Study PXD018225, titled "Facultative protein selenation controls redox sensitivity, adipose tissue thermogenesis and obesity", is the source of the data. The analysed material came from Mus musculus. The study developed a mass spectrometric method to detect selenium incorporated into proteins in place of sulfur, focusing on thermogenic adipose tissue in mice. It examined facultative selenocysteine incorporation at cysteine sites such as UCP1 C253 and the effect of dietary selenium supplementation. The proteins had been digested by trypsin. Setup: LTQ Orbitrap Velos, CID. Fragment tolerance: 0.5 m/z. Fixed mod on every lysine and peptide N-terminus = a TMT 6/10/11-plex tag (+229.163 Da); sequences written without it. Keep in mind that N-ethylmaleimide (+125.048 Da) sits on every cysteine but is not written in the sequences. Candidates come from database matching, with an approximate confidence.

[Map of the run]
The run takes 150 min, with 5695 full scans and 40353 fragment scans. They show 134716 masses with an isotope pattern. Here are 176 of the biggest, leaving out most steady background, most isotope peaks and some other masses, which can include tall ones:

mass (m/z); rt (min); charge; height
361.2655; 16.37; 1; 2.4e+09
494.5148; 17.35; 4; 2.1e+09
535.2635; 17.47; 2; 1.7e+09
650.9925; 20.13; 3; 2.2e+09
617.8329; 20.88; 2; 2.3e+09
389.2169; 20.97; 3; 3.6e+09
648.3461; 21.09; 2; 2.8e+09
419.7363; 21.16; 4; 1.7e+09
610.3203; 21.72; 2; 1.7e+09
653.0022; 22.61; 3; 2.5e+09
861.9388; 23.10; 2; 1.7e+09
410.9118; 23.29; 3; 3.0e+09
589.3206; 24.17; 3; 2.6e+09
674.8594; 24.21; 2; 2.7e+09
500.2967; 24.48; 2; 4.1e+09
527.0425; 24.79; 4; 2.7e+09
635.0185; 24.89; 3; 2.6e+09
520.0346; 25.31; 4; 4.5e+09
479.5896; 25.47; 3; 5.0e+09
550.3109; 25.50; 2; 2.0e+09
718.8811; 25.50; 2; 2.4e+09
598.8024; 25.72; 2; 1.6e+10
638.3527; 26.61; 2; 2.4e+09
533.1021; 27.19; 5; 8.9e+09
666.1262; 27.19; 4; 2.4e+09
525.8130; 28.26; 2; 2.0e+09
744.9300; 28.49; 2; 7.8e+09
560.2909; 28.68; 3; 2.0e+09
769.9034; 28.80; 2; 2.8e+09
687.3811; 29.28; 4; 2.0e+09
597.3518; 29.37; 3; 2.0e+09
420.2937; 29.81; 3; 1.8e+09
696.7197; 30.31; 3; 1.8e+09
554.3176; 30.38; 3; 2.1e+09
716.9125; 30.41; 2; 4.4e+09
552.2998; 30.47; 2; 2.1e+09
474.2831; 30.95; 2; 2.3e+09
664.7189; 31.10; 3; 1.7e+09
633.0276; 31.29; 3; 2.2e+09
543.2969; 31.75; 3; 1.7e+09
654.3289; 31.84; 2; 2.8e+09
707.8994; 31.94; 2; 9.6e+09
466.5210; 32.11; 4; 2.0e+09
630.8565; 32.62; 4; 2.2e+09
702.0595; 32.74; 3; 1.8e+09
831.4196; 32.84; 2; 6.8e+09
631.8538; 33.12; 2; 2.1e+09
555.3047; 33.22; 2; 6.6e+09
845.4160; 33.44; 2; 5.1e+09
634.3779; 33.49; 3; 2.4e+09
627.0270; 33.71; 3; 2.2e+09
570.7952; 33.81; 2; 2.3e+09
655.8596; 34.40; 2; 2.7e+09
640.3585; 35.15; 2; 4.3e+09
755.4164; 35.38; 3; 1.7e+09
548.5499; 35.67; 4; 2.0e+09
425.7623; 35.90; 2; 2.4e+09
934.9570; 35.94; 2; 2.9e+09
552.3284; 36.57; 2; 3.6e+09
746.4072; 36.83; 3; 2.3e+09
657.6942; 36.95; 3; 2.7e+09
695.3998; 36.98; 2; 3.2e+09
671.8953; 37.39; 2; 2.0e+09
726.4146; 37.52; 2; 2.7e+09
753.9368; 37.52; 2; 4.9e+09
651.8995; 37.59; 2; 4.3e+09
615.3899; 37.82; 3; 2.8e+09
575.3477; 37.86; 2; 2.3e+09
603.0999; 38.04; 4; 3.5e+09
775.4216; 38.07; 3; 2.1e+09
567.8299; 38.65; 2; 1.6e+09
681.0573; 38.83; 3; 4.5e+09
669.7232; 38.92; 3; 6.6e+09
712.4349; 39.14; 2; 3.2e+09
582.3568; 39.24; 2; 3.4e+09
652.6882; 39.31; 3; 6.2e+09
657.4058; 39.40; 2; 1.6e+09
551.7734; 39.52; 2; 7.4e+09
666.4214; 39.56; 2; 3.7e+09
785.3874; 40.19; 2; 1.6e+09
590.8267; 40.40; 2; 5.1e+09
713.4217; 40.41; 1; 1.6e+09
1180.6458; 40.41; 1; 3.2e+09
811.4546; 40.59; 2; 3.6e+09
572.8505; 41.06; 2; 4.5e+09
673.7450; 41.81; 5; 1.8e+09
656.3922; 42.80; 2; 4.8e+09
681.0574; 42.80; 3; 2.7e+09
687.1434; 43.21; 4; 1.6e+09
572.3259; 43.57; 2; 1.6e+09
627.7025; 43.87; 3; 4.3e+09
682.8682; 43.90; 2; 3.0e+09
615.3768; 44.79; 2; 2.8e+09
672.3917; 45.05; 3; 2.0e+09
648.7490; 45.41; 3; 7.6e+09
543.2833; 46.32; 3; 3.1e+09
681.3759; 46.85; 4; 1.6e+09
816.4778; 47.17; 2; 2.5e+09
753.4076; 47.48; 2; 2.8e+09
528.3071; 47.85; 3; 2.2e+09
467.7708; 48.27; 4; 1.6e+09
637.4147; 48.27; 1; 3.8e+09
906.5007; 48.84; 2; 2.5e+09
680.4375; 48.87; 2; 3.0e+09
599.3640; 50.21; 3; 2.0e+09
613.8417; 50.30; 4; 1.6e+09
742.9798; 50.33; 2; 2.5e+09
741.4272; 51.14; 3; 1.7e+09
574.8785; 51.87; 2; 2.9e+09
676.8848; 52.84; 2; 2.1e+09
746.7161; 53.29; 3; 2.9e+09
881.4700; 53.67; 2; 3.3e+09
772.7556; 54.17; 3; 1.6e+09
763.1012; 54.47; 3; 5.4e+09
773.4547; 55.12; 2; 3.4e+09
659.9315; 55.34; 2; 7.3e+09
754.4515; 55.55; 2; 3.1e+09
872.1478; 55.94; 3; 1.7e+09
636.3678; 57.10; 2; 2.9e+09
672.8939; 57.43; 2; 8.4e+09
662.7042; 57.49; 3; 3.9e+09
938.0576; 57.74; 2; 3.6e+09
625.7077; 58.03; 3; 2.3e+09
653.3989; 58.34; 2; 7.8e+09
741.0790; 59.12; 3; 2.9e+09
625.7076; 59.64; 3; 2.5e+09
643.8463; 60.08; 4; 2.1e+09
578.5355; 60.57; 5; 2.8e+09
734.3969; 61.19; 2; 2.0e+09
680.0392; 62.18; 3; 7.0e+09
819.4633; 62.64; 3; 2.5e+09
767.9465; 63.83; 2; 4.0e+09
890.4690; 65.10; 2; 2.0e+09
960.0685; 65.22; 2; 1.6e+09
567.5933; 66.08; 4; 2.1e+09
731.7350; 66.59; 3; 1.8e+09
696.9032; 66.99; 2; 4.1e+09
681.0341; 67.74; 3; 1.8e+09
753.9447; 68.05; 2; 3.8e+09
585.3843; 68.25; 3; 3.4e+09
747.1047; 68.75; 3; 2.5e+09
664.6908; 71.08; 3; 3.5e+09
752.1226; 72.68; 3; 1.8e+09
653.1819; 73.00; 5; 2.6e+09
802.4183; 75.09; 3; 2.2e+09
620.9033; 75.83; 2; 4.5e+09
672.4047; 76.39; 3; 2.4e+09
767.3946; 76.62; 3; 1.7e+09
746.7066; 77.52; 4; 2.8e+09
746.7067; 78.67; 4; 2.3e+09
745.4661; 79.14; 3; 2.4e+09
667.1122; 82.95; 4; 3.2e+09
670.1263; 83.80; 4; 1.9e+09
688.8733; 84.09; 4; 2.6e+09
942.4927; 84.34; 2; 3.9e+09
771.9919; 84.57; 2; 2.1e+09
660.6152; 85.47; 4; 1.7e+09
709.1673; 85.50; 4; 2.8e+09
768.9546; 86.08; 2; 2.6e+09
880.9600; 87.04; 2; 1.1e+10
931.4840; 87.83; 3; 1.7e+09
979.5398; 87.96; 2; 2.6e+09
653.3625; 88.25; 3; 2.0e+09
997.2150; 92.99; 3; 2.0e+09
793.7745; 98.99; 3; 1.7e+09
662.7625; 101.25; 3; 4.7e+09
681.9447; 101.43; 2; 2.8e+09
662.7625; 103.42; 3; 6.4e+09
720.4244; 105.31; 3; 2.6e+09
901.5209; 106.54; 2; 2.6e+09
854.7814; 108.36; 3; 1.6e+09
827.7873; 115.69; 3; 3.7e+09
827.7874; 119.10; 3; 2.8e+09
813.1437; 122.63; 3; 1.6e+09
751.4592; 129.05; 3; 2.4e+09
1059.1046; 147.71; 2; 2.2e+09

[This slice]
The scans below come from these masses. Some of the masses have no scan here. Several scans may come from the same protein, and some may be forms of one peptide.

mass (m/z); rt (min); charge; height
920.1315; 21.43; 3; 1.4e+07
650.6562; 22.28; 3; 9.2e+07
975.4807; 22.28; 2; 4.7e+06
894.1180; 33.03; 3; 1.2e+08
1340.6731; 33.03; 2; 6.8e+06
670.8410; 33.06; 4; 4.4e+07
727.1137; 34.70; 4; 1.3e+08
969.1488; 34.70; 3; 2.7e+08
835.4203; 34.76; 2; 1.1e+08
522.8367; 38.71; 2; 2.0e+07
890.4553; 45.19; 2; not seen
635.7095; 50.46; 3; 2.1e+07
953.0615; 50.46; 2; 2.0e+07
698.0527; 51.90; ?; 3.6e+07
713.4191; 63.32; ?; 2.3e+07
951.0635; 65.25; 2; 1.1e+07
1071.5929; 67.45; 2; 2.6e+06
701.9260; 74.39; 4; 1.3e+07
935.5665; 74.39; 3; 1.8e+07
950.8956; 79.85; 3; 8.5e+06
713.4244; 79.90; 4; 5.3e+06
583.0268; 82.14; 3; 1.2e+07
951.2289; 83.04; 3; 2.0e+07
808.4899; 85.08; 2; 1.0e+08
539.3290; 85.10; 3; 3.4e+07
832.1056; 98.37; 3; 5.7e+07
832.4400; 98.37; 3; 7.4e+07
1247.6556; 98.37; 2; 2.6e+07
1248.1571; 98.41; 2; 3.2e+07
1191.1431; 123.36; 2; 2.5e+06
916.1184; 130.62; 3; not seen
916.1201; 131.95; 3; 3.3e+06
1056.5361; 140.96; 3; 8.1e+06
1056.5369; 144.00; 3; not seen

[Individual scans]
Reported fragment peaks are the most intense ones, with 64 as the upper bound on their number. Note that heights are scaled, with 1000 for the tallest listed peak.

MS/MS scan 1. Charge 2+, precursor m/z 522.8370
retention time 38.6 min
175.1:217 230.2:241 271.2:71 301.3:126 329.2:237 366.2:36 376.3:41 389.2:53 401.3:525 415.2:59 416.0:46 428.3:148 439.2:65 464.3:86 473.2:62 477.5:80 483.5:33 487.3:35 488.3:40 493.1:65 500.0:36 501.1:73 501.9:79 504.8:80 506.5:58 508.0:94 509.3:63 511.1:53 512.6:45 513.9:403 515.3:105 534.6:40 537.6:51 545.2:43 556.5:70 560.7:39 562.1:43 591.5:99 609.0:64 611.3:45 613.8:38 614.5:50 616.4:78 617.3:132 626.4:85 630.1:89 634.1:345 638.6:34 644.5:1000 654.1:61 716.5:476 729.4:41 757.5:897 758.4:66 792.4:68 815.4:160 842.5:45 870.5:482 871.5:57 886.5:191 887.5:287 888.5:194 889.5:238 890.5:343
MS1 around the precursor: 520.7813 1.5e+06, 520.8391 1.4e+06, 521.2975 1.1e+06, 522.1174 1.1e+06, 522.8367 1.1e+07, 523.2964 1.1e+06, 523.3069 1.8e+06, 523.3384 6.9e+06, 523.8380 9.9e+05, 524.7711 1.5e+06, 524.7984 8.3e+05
Match: VVSELLR
Conf.: 95%
Protein: Dihydroxyacetone phosphate acyltransferase (Gnpat, P98192)
Labelled peaks:
175.1 → y1
401.3 → y3
617.3 → y5
716.5 → y6
329.2 → b1
428.3 → b2
515.3 → b3
644.5 → b4
757.5 → b5
870.5 → b6
271.2 → y2-NH3
626.4 → b4-H2O
301.3 → a1
487.3 → a3
616.4 → a4
729.4 → a5
513.9 → parent-H2O++
758.4 → b5 iso1
871.5 → b6 iso1

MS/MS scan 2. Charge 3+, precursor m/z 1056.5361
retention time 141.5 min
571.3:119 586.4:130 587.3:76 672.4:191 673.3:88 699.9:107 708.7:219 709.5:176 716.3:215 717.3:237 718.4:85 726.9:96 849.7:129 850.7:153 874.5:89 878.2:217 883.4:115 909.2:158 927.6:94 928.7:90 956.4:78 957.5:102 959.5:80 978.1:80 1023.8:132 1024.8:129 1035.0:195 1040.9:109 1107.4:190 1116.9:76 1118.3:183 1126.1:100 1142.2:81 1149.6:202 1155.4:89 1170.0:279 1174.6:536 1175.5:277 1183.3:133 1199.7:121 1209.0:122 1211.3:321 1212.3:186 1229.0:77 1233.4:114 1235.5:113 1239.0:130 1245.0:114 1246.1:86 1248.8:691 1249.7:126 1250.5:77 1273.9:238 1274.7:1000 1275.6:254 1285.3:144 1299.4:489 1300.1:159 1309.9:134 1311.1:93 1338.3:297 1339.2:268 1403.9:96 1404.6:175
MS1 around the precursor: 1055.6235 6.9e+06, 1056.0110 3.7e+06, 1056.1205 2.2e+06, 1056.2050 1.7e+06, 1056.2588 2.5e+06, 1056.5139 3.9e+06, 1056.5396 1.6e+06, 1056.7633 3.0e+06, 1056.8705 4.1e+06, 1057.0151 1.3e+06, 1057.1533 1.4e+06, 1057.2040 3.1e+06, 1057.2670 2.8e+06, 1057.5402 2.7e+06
Match: DLSSPSQYDTGVALTGLSCFVTPDLAR
Conf.: 60%
Protein: AP-3 complex subunit delta-1 (Ap3d1, O54774), if the peptide is right
Labelled peaks:
571.3 → y5
672.4 → y6
1107.4 → b8
1248.8 → b21++
1299.4 → b22++
1211.3 → y22-H2O++
1403.9 → y12 or y26-NH3++
673.3 → y6 iso1

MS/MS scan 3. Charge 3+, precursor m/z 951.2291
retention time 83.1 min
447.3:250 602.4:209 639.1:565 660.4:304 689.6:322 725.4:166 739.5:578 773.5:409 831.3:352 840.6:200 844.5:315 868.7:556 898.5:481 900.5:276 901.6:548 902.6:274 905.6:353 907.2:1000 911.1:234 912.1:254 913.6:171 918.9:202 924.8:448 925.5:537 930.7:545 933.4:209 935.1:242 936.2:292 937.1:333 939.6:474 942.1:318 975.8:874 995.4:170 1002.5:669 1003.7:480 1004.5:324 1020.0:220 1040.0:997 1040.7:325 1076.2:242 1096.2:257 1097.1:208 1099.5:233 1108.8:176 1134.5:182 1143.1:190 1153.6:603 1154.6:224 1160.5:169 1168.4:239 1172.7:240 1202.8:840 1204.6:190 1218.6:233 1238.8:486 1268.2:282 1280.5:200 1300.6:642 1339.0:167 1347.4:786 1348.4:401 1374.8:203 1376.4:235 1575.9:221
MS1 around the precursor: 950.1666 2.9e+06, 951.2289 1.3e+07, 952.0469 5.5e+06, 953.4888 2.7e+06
Match: SVVMGTKDTVTTGLTGALNVAK selected as M+1
Conf.: 99%
Protein: Perilipin-4 (Plin4, O88492)
Labelled peaks:
447.3 → y2
660.4 → y4
773.5 → y5
844.5 → y6
901.6 → y7
1002.5 → y8
1172.7 → y10
1374.8 → y12
1218.6 → y20++
639.1 → b8++
689.6 → b9++
868.7 → b13++
925.5 → b14++
975.8 → b15++
1040.0 → b17++
1096.2 → b18++
1153.6 → b19++
1202.8 → b20++
902.6 → y7 iso1
1003.7 → y8 iso1

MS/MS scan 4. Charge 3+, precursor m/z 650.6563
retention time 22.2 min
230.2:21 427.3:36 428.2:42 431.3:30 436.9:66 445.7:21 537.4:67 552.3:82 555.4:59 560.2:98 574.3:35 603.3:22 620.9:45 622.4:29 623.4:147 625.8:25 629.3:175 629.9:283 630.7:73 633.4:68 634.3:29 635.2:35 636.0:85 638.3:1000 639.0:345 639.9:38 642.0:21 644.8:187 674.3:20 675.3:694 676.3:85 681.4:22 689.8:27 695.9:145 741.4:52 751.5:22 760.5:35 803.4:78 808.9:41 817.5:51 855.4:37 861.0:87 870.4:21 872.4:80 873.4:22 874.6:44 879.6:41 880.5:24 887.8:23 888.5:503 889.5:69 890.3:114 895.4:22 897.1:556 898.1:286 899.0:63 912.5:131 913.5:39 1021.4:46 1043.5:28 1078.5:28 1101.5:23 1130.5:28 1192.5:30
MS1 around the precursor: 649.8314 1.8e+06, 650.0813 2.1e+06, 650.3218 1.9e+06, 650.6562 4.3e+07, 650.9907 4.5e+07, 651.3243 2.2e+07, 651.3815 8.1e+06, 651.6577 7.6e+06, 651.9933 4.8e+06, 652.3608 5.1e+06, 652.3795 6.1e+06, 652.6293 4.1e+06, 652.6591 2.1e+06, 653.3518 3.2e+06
Match: SNEDQSMGNWQIRR
Conf.: 99%
Protein: Prelamin-A/C (Lmna, P48678)
Labelled peaks:
574.3 → y9++
638.3 → y10++
695.9 → y11++
760.5 → y12++
817.5 → y13++
431.3 → b2
560.2 → b3
675.3 → b4
803.4 → b5
890.3 → b6
1021.4 → b7
1078.5 → b8
1192.5 → b9
689.8 → b10++
888.5 → b13++
741.4 → y5-NH3
855.4 → y6-NH3
912.5 → y7-NH3
1043.5 → y8-NH3
1130.5 → y9-NH3
629.3 → y10-H2O++
644.8 → parent-H2O+++
676.3 → b4 iso1
913.5 → y7-NH3 iso1

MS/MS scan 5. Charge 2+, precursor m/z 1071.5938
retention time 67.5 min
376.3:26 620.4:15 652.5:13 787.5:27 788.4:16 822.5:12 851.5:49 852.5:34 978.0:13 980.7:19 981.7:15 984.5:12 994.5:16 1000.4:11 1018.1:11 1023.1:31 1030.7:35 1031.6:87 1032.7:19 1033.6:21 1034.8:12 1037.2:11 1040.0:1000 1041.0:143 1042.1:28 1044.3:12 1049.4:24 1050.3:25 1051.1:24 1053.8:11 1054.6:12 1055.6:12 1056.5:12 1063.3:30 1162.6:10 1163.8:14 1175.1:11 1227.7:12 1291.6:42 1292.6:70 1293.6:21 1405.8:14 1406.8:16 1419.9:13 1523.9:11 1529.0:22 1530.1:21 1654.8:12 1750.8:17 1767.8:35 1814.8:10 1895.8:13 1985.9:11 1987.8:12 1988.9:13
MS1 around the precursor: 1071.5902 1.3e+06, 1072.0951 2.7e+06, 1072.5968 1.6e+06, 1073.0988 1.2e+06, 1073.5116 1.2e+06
Match: VNM(ox)FNPTLEAQYIK
Conf.: 90%
Protein: Lactadherin (Mfge8, P21956)
Labelled peaks:
376.3 → y1
1049.4 → b7
1162.6 → b8
1031.6 → b7-H2O
1032.7 → b7-H2O iso1

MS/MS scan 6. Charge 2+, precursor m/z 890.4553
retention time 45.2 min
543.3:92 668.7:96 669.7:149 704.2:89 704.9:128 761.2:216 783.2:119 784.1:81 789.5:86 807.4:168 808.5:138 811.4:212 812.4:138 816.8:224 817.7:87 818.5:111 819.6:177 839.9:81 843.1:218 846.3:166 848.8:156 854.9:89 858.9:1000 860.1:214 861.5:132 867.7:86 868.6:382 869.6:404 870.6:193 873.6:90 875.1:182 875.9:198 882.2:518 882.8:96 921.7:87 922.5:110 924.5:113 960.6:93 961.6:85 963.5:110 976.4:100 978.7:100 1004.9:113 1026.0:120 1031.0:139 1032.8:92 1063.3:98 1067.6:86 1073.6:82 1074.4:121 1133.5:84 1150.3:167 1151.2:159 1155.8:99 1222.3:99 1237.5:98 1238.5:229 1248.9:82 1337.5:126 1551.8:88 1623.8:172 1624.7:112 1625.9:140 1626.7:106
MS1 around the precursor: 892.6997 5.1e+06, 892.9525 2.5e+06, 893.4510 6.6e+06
Match: TLVSGMASSACAATR
Conf.: 90%
Protein: Perilipin-4 (Plin4, O88492)
Labelled peaks:
1237.5 → y12
543.3 → b3
818.5 → b6
976.4 → b8
1133.5 → y11-NH3

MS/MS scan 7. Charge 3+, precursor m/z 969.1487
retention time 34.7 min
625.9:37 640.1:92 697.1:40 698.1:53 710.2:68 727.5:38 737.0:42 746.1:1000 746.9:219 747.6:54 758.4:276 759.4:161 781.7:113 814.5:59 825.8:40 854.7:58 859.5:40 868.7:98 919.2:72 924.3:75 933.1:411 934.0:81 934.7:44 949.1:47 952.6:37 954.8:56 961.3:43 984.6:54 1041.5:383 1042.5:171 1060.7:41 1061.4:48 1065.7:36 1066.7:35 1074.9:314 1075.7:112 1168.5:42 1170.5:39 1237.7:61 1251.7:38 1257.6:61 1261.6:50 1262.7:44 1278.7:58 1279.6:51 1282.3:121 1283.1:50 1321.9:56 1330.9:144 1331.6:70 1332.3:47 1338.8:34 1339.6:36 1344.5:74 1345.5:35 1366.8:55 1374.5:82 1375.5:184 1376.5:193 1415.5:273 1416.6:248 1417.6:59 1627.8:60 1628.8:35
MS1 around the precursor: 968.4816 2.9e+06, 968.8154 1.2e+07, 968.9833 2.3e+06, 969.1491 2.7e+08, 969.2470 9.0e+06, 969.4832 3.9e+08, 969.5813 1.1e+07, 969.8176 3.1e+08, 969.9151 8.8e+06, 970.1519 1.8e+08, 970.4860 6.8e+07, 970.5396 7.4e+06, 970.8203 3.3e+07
Match: IVERPYSGFPDASSEGPEPTQGEAR
Conf.: 99%
Protein: Caveolae-associated protein 1 (Cavin1, O54724)
Labelled peaks:
758.4 → y7
984.6 → y9
1041.5 → y10
1170.5 → y11
1344.5 → y13
1415.5 → y14
1627.8 → y16
814.5 → y16++
1282.3 → y24++
727.5 → b4
1278.7 → b9
640.1 → b9++
746.1 → b11++
781.7 → b12++
868.7 → b14++
933.1 → b15++
961.3 → b16++
1074.9 → b18++
1237.7 → b21++
1330.9 → b23++
1261.6 → b9-NH3
759.4 → y7 iso1
1042.5 → y10 iso1
1262.7 → b9-NH3 iso1
1279.6 → b9 iso1
1345.5 → y13 iso1
1416.6 → y14 iso1
1628.8 → y16 iso1

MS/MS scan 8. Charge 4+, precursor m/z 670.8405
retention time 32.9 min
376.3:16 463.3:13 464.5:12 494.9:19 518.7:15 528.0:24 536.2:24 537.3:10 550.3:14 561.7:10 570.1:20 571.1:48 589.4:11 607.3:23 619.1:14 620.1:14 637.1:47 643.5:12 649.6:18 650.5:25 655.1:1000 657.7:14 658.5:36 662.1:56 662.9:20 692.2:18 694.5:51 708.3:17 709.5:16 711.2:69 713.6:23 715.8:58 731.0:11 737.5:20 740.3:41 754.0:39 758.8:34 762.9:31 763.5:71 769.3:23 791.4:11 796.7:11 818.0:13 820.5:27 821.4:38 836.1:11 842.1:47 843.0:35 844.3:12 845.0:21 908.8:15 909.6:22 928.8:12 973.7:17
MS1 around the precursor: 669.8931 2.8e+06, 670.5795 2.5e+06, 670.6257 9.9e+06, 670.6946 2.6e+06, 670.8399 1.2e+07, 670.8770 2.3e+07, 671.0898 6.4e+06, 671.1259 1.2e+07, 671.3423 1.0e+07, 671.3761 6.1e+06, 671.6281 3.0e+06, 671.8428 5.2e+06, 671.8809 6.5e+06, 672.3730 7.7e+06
Match: VAHSDDGVQWTVYEEQGSSK
Conf.: 90%
Protein: Lactadherin (Mfge8, P21956)
Labelled peaks:
607.3 → y4
713.6 → b11++

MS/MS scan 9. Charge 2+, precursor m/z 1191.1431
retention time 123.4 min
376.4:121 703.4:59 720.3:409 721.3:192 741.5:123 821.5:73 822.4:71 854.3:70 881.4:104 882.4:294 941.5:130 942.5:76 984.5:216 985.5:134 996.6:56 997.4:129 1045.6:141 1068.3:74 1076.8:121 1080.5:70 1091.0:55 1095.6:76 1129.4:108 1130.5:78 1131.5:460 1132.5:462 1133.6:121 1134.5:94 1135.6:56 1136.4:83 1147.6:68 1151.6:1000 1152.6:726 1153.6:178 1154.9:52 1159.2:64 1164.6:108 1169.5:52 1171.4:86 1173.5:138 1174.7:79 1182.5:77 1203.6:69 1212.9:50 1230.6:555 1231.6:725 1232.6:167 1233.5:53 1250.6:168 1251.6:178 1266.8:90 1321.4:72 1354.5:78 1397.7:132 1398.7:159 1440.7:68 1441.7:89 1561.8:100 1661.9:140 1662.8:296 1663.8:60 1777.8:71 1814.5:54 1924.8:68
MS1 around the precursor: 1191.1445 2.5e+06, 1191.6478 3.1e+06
Match: EVFDTYFVPISISYDK
Conf.: 99%
Protein: Dihydroxyacetone phosphate acyltransferase (Gnpat, P98192)
Labelled peaks:
376.4 → y1
741.5 → y4
854.3 → y5
941.5 → y6
1151.6 → y8
1250.6 → y9
1397.7 → y10
1661.9 → y12
720.3 → b4
821.5 → b5
984.5 → b6
1131.5 → b7
1230.6 → b8
1440.7 → b10
721.3 → b4 iso1
942.5 → y6 iso1
985.5 → b6 iso1
1152.6 → y8 iso1

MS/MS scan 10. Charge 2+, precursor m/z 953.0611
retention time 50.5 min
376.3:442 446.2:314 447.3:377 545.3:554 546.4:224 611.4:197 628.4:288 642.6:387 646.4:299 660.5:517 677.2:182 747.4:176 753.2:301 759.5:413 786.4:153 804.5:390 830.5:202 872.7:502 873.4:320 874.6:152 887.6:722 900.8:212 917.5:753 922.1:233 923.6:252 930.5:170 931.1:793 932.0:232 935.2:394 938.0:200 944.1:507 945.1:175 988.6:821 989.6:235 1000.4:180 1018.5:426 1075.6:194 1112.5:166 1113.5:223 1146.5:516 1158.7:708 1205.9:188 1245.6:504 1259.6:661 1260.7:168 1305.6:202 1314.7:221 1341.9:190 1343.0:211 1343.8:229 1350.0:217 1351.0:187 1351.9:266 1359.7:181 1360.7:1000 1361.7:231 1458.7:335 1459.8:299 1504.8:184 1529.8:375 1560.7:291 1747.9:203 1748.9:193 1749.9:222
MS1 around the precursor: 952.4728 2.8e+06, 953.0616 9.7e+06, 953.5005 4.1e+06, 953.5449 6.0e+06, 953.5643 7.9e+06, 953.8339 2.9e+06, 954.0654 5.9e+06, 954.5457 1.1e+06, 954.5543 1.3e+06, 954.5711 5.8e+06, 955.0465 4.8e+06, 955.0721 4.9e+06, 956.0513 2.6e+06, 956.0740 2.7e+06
Match: DTVTTGLTGAVNVAK
Conf.: 99%
Protein: Perilipin-4 (Plin4, O88492)
Labelled peaks:
376.3 → y1
447.3 → y2
546.4 → y3
660.5 → y4
759.5 → y5
830.5 → y6
887.6 → y7
988.6 → y8
1158.7 → y10
1259.6 → y11
1360.7 → y12
446.2 → b2
545.3 → b3
646.4 → b4
747.4 → b5
804.5 → b6
917.5 → b7
1018.5 → b8
1075.6 → b9
1146.5 → b10
1245.6 → b11
1359.7 → b12
1458.7 → b13
1529.8 → b14
1343.8 → y12-NH3
628.4 → b4-H2O
786.4 → b6-H2O
1000.4 → b8-H2O
944.1 → parent-H2O++
989.6 → y8 iso1
1260.7 → y11 iso1
1361.7 → y12 iso1

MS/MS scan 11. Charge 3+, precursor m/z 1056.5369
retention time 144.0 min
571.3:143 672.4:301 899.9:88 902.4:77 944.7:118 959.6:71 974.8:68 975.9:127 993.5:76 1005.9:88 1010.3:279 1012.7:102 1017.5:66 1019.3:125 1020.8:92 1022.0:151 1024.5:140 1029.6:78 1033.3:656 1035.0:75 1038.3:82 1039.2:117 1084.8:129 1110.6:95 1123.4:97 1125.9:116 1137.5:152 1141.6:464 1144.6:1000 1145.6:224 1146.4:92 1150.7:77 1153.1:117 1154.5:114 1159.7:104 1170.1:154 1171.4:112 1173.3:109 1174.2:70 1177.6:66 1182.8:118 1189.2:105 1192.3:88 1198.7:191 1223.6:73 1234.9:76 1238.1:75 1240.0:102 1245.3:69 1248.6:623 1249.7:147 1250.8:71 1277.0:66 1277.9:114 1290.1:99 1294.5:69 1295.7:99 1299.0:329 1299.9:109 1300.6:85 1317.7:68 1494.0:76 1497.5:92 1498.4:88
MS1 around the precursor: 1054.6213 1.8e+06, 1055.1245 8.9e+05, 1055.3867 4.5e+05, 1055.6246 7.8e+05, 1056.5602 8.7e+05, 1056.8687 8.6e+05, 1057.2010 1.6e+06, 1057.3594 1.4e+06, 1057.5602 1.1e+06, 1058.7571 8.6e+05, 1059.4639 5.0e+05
Match: DLSSPSQYDTGVALTGLSCFVTPDLAR
Conf.: 60%
Protein: AP-3 complex subunit delta-1 (Ap3d1, O54774), if the peptide is right
Labelled peaks:
571.3 → y5
672.4 → y6
1125.9 → b19++
1248.6 → b21++
1299.0 → b22++
1497.5 → b26++
902.4 → b16-H2O++
1290.1 → b22-H2O++
1295.7 → a10

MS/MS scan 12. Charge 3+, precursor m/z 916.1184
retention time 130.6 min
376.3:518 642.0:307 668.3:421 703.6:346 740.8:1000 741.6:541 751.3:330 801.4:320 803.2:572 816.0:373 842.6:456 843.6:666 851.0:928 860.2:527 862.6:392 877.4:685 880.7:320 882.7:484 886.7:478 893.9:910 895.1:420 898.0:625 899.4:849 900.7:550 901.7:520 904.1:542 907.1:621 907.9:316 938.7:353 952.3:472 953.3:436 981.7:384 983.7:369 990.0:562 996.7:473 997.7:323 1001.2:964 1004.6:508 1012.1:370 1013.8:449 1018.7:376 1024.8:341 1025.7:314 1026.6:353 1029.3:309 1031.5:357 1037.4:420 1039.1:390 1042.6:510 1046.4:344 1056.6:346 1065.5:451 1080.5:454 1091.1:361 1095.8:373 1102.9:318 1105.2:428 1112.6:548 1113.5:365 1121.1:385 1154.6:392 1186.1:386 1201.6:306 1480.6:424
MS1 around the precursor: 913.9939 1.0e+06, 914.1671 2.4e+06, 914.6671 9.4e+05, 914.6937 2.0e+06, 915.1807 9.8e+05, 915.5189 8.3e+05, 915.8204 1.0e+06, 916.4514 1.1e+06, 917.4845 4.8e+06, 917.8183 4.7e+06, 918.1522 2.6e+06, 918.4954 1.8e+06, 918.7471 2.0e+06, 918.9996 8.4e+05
Match: SLPMGCYFNIYGFGSSYEK
Conf.: 90%
Protein: von Willebrand factor A domain-containing protein 5A (Vwa5a, Q99KC8)
Labelled peaks:
376.3 → y1
668.3 → y3
842.6 → y5
899.4 → y6
1046.4 → y7
1480.6 → b10
740.8 → b10++
851.0 → b12++
996.7 → b15++
1186.1 → b18++

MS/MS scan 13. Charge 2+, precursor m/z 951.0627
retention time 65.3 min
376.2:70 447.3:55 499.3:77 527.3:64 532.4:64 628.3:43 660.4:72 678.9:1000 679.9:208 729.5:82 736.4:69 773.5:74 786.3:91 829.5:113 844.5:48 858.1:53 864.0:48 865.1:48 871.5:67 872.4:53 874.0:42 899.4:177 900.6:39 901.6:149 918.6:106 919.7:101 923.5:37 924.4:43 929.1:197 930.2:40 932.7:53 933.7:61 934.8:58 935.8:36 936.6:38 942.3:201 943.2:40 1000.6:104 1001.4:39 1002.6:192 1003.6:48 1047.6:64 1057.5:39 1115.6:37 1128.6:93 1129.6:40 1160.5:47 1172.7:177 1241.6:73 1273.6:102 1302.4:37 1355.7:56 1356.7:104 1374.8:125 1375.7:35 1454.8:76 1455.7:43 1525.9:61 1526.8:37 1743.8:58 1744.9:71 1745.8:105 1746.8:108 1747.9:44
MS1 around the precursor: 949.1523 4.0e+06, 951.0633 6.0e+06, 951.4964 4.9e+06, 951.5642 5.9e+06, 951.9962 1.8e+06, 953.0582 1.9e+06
Match: D(-h2o)TVTTGLTGALNVAK
Conf.: 55%
Other possibilities: DT(-h2o)VTTGLTGALNVAK 25%; DTVT(-h2o)TGLTGALNVAK 5%; DTVT(-h2o)TGLTGAINVAK 5%
Protein: Perilipin-4 (Plin4, O88492)
Labelled peaks (best match):
376.2 → y1
447.3 → y2
660.4 → y4
773.5 → y5
844.5 → y6
901.6 → y7
1002.6 → y8
1115.6 → y9
1172.7 → y10
1273.6 → y11
1374.8 → y12
527.3 → b3
628.3 → b4
729.5 → b5
786.3 → b6
899.4 → b7
1000.6 → b8
1057.5 → b9
1128.6 → b10
1241.6 → b11
1355.7 → b12
1454.8 → b13
1525.9 → b14
1356.7 → y12-H2O
678.9 → y12-H2O++
499.3 → a3
871.5 → a7
942.3 → parent-H2O++
900.6 → b7 iso1
1001.4 → b8 iso1
1003.6 → y8 iso1
1129.6 → b10 iso1
1375.7 → y12 iso1
1455.7 → b13 iso1
1526.8 → b14 iso1

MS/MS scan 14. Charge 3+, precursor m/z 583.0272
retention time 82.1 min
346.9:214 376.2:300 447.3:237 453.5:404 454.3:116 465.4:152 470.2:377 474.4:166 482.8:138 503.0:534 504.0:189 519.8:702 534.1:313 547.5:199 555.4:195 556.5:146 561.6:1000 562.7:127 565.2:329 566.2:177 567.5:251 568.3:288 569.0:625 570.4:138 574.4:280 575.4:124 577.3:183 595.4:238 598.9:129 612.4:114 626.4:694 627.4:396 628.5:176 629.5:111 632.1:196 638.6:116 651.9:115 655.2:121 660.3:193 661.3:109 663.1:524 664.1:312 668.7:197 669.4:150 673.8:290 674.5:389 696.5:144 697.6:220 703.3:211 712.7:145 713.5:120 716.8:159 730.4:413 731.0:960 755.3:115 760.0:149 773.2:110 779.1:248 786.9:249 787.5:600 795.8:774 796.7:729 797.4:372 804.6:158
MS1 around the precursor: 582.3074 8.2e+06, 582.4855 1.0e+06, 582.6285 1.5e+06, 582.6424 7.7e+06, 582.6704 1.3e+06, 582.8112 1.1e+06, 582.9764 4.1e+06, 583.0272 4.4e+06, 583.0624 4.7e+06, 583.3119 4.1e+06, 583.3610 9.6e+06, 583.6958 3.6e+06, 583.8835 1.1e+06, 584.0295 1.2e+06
Match: LLRPPWEPGALLR
Conf.: 99%
Protein: Protein capicua homolog (Cic, Q924A2)
Labelled peaks:
626.4 → y6
755.3 → y7
519.8 → y9++
568.3 → y10++
612.4 → b3
561.6 → b7++
638.6 → b9++
673.8 → b10++
730.4 → b11++
786.9 → b12++
577.3 → parent-H2O+++

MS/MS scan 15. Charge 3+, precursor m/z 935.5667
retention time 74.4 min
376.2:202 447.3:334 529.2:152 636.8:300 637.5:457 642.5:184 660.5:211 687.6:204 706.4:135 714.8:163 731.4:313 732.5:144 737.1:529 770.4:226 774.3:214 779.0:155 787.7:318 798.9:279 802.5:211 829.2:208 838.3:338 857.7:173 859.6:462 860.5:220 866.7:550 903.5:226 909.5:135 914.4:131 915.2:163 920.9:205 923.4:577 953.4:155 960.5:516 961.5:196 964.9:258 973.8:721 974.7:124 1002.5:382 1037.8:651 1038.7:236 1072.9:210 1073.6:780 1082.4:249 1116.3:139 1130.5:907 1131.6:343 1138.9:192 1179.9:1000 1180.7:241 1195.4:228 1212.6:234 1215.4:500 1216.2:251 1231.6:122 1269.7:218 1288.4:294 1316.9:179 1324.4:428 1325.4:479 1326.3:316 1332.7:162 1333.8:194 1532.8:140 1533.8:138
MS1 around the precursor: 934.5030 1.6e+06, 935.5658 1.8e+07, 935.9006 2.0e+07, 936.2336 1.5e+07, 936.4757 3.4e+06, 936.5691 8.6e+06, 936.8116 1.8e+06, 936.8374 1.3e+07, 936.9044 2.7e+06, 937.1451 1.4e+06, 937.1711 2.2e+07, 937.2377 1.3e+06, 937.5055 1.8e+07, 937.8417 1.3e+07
Match: SVLLGTKDTVTTGLTGAANVAK
Conf.: 99%
Protein: Perilipin-4 (Plin4, O88492)
Labelled peaks:
376.2 → y1
447.3 → y2
660.5 → y4
731.4 → y5
802.5 → y6
859.6 → y7
960.5 → y8
1073.6 → y9
1231.6 → y11
1332.7 → y12
1532.8 → y14
1082.4 → y18++
1138.9 → y19++
1195.4 → y20++
529.2 → b3
642.5 → b4
636.8 → b8++
687.6 → b9++
737.1 → b10++
787.7 → b11++
838.3 → b12++
866.7 → b13++
923.4 → b14++
973.8 → b15++
1002.5 → b16++
1037.8 → b17++
1179.9 → b20++
1215.4 → b21++
829.2 → b12-H2O++
857.7 → b13-H2O++
1130.5 → y10 or b19++
732.5 → y5 iso1
860.5 → y7 iso1
961.5 → y8 iso1
1533.8 → y14 iso1

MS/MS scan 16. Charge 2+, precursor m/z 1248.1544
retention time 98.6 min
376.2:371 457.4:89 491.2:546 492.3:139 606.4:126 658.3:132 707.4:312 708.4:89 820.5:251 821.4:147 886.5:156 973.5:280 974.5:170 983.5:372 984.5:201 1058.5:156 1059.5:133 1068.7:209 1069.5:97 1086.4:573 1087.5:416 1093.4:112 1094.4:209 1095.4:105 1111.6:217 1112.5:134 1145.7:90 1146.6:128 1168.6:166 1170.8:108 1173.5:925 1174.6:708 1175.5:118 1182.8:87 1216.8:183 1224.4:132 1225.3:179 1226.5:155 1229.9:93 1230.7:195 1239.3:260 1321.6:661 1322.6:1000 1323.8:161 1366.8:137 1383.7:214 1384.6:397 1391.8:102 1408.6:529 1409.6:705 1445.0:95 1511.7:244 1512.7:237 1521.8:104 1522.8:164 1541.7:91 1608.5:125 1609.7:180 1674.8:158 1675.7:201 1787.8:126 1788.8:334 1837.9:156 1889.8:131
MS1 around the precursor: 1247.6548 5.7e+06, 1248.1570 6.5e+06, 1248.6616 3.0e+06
Match: VQSNCSLSPIQYLTDDK selected as M+1
Conf.: 98%
Protein: von Willebrand factor A domain-containing protein 5A (Vwa5a, Q99KC8)
Labelled peaks:
376.2 → y1
491.2 → y2
606.4 → y3
707.4 → y4
820.5 → y5
983.5 → y6
1111.6 → y7
1321.6 → y9
1408.6 → y10
1521.8 → y11
457.4 → b2
658.3 → b4
886.5 → b5
973.5 → b6
1086.4 → b7
1173.5 → b8
1383.7 → b10
1511.7 → b11
1674.8 → b12
1787.8 → b13
1094.4 → y7-NH3
1058.5 → a7
492.3 → y2 iso1
708.4 → y4 iso1
821.4 → y5 iso1
974.5 → b6 iso1
984.5 → y6 iso1
1087.5 → b7 iso1
1095.4 → y7-NH3 iso1
1112.5 → y7 iso1
1174.6 → b8 iso1
1512.7 → b11 iso1
1675.7 → b12 iso1

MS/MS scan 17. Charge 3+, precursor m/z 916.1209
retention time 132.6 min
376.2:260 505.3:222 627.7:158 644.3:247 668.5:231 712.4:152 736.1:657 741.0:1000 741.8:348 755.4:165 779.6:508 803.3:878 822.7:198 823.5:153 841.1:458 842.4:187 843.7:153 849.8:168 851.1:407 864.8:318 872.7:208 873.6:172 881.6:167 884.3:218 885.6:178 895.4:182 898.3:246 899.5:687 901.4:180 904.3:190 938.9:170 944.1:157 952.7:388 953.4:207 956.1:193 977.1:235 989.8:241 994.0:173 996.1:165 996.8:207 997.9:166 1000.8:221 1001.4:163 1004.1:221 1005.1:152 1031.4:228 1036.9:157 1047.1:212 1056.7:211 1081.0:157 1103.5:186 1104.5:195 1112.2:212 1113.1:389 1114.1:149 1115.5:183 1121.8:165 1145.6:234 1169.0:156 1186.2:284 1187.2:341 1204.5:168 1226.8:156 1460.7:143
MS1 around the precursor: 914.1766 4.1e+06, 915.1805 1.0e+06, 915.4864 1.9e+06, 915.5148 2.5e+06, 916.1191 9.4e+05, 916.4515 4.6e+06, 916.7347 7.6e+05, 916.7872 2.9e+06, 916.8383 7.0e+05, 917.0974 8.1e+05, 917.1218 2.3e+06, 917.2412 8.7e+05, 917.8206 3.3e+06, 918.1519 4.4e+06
The same precursor as scan 12, but 2 min later. Shared peaks include that scan's b10++, b12++, b15++, b18++, y1, y3, y5 and y6.
Match: SLPMGCYFNIYGFGSSYEK
Conf.: 90%
Protein: von Willebrand factor A domain-containing protein 5A (Vwa5a, Q99KC8)
Labelled peaks:
376.2 → y1
505.3 → y2
668.5 → y3
755.4 → y4
842.4 → y5
899.5 → y6
1103.5 → y8
741.0 → b10++
822.7 → b11++
851.1 → b12++
952.7 → b14++
996.8 → b15++
1121.8 → b17++
1186.2 → b18++
944.1 → b14-H2O++

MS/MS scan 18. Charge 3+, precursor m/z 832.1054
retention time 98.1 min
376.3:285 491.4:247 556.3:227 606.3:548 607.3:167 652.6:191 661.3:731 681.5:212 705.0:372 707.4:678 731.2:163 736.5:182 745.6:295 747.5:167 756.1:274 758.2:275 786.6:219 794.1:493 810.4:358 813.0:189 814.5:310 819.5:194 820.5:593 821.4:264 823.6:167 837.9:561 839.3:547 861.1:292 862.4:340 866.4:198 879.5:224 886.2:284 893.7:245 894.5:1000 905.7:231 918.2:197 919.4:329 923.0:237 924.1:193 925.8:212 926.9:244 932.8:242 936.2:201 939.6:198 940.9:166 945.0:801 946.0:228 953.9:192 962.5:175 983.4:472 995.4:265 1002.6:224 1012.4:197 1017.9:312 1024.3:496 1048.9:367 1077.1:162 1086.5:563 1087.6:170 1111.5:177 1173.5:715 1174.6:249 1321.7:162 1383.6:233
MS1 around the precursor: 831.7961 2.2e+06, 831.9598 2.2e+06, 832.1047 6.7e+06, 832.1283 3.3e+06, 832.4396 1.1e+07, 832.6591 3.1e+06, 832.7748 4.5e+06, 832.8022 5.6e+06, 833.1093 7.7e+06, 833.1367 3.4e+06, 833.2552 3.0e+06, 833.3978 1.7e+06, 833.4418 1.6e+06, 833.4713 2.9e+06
Match: VQSNCSLSPIQYLTDDK
Conf.: 99%
Protein: von Willebrand factor A domain-containing protein 5A (Vwa5a, Q99KC8)
Labelled peaks:
376.3 → y1
491.4 → y2
606.3 → y3
707.4 → y4
820.5 → y5
983.4 → y6
1111.5 → y7
556.3 → y7++
1321.7 → y9
661.3 → y9++
705.0 → y10++
919.4 → y13++
1086.5 → b7
1173.5 → b8
1383.6 → b10
837.9 → b12++
894.5 → b13++
945.0 → b14++
1002.6 → b15++
747.5 → b11-H2O++
936.2 → b14-H2O++
607.3 → y3 iso1
821.4 → y5 iso1
1087.6 → b7 iso1
1174.6 → b8 iso1

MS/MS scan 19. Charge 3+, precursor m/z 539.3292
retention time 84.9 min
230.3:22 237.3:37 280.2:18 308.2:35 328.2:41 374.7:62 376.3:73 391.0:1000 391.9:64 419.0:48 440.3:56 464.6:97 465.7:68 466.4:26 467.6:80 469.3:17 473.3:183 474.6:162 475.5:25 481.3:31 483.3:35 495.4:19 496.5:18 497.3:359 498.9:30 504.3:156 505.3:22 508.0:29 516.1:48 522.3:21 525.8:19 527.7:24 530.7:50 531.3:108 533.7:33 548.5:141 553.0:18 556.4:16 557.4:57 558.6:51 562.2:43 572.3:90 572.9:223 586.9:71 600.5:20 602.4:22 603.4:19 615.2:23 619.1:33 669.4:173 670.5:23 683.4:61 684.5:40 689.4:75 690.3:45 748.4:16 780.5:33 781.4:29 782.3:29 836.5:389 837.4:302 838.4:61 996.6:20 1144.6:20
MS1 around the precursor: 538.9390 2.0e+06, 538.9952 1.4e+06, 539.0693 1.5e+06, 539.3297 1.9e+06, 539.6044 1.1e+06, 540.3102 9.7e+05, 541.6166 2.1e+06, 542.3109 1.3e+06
Match: MQSIFPPIPK
Conf.: 99%
Protein: Transmembrane protein 242 (Tmem242, Q8VCR3)
Labelled peaks:
376.3 → y1
473.3 → y2
237.3 → y2++
683.4 → y4
780.5 → y5
391.0 → y5++
464.6 → y6++
689.4 → b4
836.5 → b5
572.3 → b8++
690.3 → b4 iso1

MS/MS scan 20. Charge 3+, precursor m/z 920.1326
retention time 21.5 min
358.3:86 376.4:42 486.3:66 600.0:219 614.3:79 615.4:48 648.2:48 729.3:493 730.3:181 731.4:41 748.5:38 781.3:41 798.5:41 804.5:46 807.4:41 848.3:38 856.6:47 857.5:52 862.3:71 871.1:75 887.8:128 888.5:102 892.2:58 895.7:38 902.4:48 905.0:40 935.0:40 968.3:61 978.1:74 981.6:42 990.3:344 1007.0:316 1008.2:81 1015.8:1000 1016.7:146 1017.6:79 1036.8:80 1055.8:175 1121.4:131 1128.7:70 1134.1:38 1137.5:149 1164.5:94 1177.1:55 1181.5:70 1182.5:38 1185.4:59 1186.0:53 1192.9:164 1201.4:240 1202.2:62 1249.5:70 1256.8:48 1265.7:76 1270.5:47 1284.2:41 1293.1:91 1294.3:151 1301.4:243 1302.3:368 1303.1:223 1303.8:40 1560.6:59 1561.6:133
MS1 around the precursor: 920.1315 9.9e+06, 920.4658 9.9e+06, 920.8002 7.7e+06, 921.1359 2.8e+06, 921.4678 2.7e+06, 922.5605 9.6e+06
Match: QQQDQQGRPLSVQQQMMQQSR
Conf.: 99%
Protein: Trinucleotide repeat-containing gene 6A protein (Tnrc6a, Q3UHK8)
Labelled peaks:
1036.8 → y8
1164.5 → y9
1560.6 → y13
887.8 → y15++
1015.8 → y17++
1137.5 → y19++
1201.4 → y20++
358.3 → b1
486.3 → b2
614.3 → b3
729.3 → b4
857.5 → b5
600.0 → b8++
748.5 → b11++
862.3 → b13++
990.3 → b15++
1055.8 → b16++
1121.4 → b17++
1185.4 → b18++
1293.1 → b20++
1007.0 → y17-H2O++ or y17-NH3++
730.3 → b4 iso1

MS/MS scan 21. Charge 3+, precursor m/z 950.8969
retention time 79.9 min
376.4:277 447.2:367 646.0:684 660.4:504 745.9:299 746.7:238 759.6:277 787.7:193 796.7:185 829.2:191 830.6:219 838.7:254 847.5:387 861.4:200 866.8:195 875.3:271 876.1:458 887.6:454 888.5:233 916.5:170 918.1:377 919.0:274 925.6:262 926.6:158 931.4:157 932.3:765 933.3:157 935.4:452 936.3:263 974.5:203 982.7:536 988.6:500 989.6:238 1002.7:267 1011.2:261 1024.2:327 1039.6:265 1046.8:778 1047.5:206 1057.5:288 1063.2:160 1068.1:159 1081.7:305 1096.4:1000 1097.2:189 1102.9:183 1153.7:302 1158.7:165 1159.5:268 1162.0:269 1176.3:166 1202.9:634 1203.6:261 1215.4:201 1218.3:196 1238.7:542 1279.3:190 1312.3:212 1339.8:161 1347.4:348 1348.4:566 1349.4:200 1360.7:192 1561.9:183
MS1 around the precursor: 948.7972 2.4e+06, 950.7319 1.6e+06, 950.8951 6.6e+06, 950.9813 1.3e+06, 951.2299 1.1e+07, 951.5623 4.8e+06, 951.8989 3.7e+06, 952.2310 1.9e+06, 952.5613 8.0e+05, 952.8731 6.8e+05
Against scan 10, the neutral mass is about 945.56 Da heavier. Shared peaks include scan 10's y1, y2, y5, y6, y7, y8, y10 and y12.
Match: SVLMGTKDTVTTGLTGAVNVAK
Conf.: 99%
Protein: Perilipin-4 (Plin4, O88492)
Labelled peaks:
376.4 → y1
447.2 → y2
759.6 → y5
830.6 → y6
887.6 → y7
988.6 → y8
1158.7 → y10
1360.7 → y12
1162.0 → y19++
1218.3 → y20++
646.0 → b8++
745.9 → b10++
796.7 → b11++
847.5 → b12++
875.3 → b13++
932.3 → b14++
982.7 → b15++
1011.2 → b16++
1046.8 → b17++
1202.9 → b20++
1238.7 → b21++
660.4 → y4 or b4
1096.4 → y18++ or b18++
888.5 → y7 iso1
989.6 → y8 iso1

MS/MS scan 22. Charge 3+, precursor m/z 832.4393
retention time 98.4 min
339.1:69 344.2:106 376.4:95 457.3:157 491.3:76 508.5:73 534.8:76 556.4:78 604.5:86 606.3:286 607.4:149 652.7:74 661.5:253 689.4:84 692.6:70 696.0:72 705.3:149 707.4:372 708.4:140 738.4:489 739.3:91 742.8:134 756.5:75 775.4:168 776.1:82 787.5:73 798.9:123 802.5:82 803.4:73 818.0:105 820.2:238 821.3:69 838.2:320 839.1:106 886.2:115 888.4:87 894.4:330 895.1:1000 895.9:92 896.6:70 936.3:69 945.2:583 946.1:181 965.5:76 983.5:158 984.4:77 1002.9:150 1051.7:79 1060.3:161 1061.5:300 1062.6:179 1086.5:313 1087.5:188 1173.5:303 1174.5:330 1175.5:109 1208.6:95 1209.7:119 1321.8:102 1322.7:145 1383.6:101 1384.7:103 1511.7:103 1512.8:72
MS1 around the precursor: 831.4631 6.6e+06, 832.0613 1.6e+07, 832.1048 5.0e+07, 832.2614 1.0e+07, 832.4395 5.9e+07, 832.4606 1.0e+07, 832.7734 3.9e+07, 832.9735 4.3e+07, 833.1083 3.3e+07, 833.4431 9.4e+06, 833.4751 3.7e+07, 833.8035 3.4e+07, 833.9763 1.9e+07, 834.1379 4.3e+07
Match: VQSNCSLSPIQYLTDDK selected as M+1
Conf.: 98%
Protein: von Willebrand factor A domain-containing protein 5A (Vwa5a, Q99KC8)
Labelled peaks:
376.4 → y1
491.3 → y2
606.3 → y3
707.4 → y4
983.5 → y6
556.4 → y7++
1321.8 → y9
661.5 → y9++
705.3 → y10++
457.3 → b2
1086.5 → b7
1173.5 → b8
1383.6 → b10
692.6 → b10++
1511.7 → b11
756.5 → b11++
838.2 → b12++
894.4 → b13++
945.2 → b14++
1002.9 → b15++
1060.3 → b16++
689.4 → y4-H2O
965.5 → y6-H2O
696.0 → y10-H2O++
607.4 → y3 iso1
708.4 → y4 iso1
984.4 → y6 iso1
1087.5 → b7 iso1
1384.7 → b10 iso1
1512.8 → b11 iso1

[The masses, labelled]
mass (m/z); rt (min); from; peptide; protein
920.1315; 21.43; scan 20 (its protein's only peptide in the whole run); QQQDQQGRPLSVQQQMMQQSR; Tnrc6a (rests on one peptide)
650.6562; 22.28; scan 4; SNEDQSMGNWQIRR; Lmna
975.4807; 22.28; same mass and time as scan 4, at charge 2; SNEDQSMGNWQIRR; Lmna
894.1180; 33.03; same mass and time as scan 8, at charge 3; VAHSDDGVQWTVYEEQGSSK; Mfge8
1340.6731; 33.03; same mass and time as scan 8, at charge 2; VAHSDDGVQWTVYEEQGSSK; Mfge8
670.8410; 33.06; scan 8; VAHSDDGVQWTVYEEQGSSK; Mfge8
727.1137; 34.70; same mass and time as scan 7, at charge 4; IVERPYSGFPDASSEGPEPTQGEAR; Cavin1
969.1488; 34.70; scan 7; IVERPYSGFPDASSEGPEPTQGEAR; Cavin1
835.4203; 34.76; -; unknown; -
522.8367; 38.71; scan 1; VVSELLR; Gnpat
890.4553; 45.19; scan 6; TLVSGMASSACAATR; Plin4
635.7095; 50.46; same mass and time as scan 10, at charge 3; DTVTTGLTGAVNVAK; Plin4
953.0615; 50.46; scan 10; DTVTTGLTGAVNVAK; Plin4
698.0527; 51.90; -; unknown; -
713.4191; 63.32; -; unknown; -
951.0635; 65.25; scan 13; D(-h2o)TVTTGLTGALNVAK (site uncertain); Plin4
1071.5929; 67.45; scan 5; VNM(ox)FNPTLEAQYIK; Mfge8
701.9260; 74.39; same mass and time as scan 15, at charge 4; SVLLGTKDTVTTGLTGAANVAK; Plin4
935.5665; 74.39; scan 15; SVLLGTKDTVTTGLTGAANVAK; Plin4
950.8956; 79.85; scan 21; SVLMGTKDTVTTGLTGAVNVAK; Plin4
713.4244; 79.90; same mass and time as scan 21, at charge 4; SVLMGTKDTVTTGLTGAVNVAK; Plin4
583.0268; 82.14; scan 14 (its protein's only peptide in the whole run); LLRPPWEPGALLR; Cic (rests on one peptide)
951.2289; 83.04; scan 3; SVVMGTKDTVTTGLTGALNVAK selected as M+1; Plin4
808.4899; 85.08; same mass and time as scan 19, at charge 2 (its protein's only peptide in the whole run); MQSIFPPIPK; Tmem242 (rests on one peptide)
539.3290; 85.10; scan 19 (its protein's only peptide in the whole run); MQSIFPPIPK; Tmem242 (rests on one peptide)
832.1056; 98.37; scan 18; VQSNCSLSPIQYLTDDK; Vwa5a
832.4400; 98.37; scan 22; VQSNCSLSPIQYLTDDK selected as M+1; Vwa5a
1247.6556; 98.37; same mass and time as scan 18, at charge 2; VQSNCSLSPIQYLTDDK; Vwa5a
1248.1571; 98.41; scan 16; VQSNCSLSPIQYLTDDK selected as M+1; Vwa5a
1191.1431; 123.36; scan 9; EVFDTYFVPISISYDK; Gnpat
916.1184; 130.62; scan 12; SLPMGCYFNIYGFGSSYEK; Vwa5a
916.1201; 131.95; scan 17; SLPMGCYFNIYGFGSSYEK; Vwa5a
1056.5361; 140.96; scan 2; DLSSPSQYDTGVALTGLSCFVTPDLAR (uncertain); Ap3d1, if the peptide is right
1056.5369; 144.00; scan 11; DLSSPSQYDTGVALTGLSCFVTPDLAR (uncertain); Ap3d1, if the peptide is right

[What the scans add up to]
- Scans 1 and 9: 2 peptides of Dihydroxyacetone phosphate acyltransferase (Gnpat, P98192). These scans cover residues 195-201 and 270-285 of its 678 residues.
- Scans 3, 6, 10, 13, 15 and 21: 6 peptides of Perilipin-4 (Plin4, O88492). These scans cover residues 231-245, 422-443, 653-674, 950-971 and 1155-1169 of its 1403 residues.
- Scans 5 and 8: 2 peptides of Lactadherin (Mfge8, P21956). These scans cover residues 271-284 and 399-418 of its 463 residues.
- Scans 12, 16, 17, 18 and 22: 2 peptides of von Willebrand factor A domain-containing protein 5A (Vwa5a, Q99KC8). These scans cover residues 195-211 and 319-337 of its 793 residues.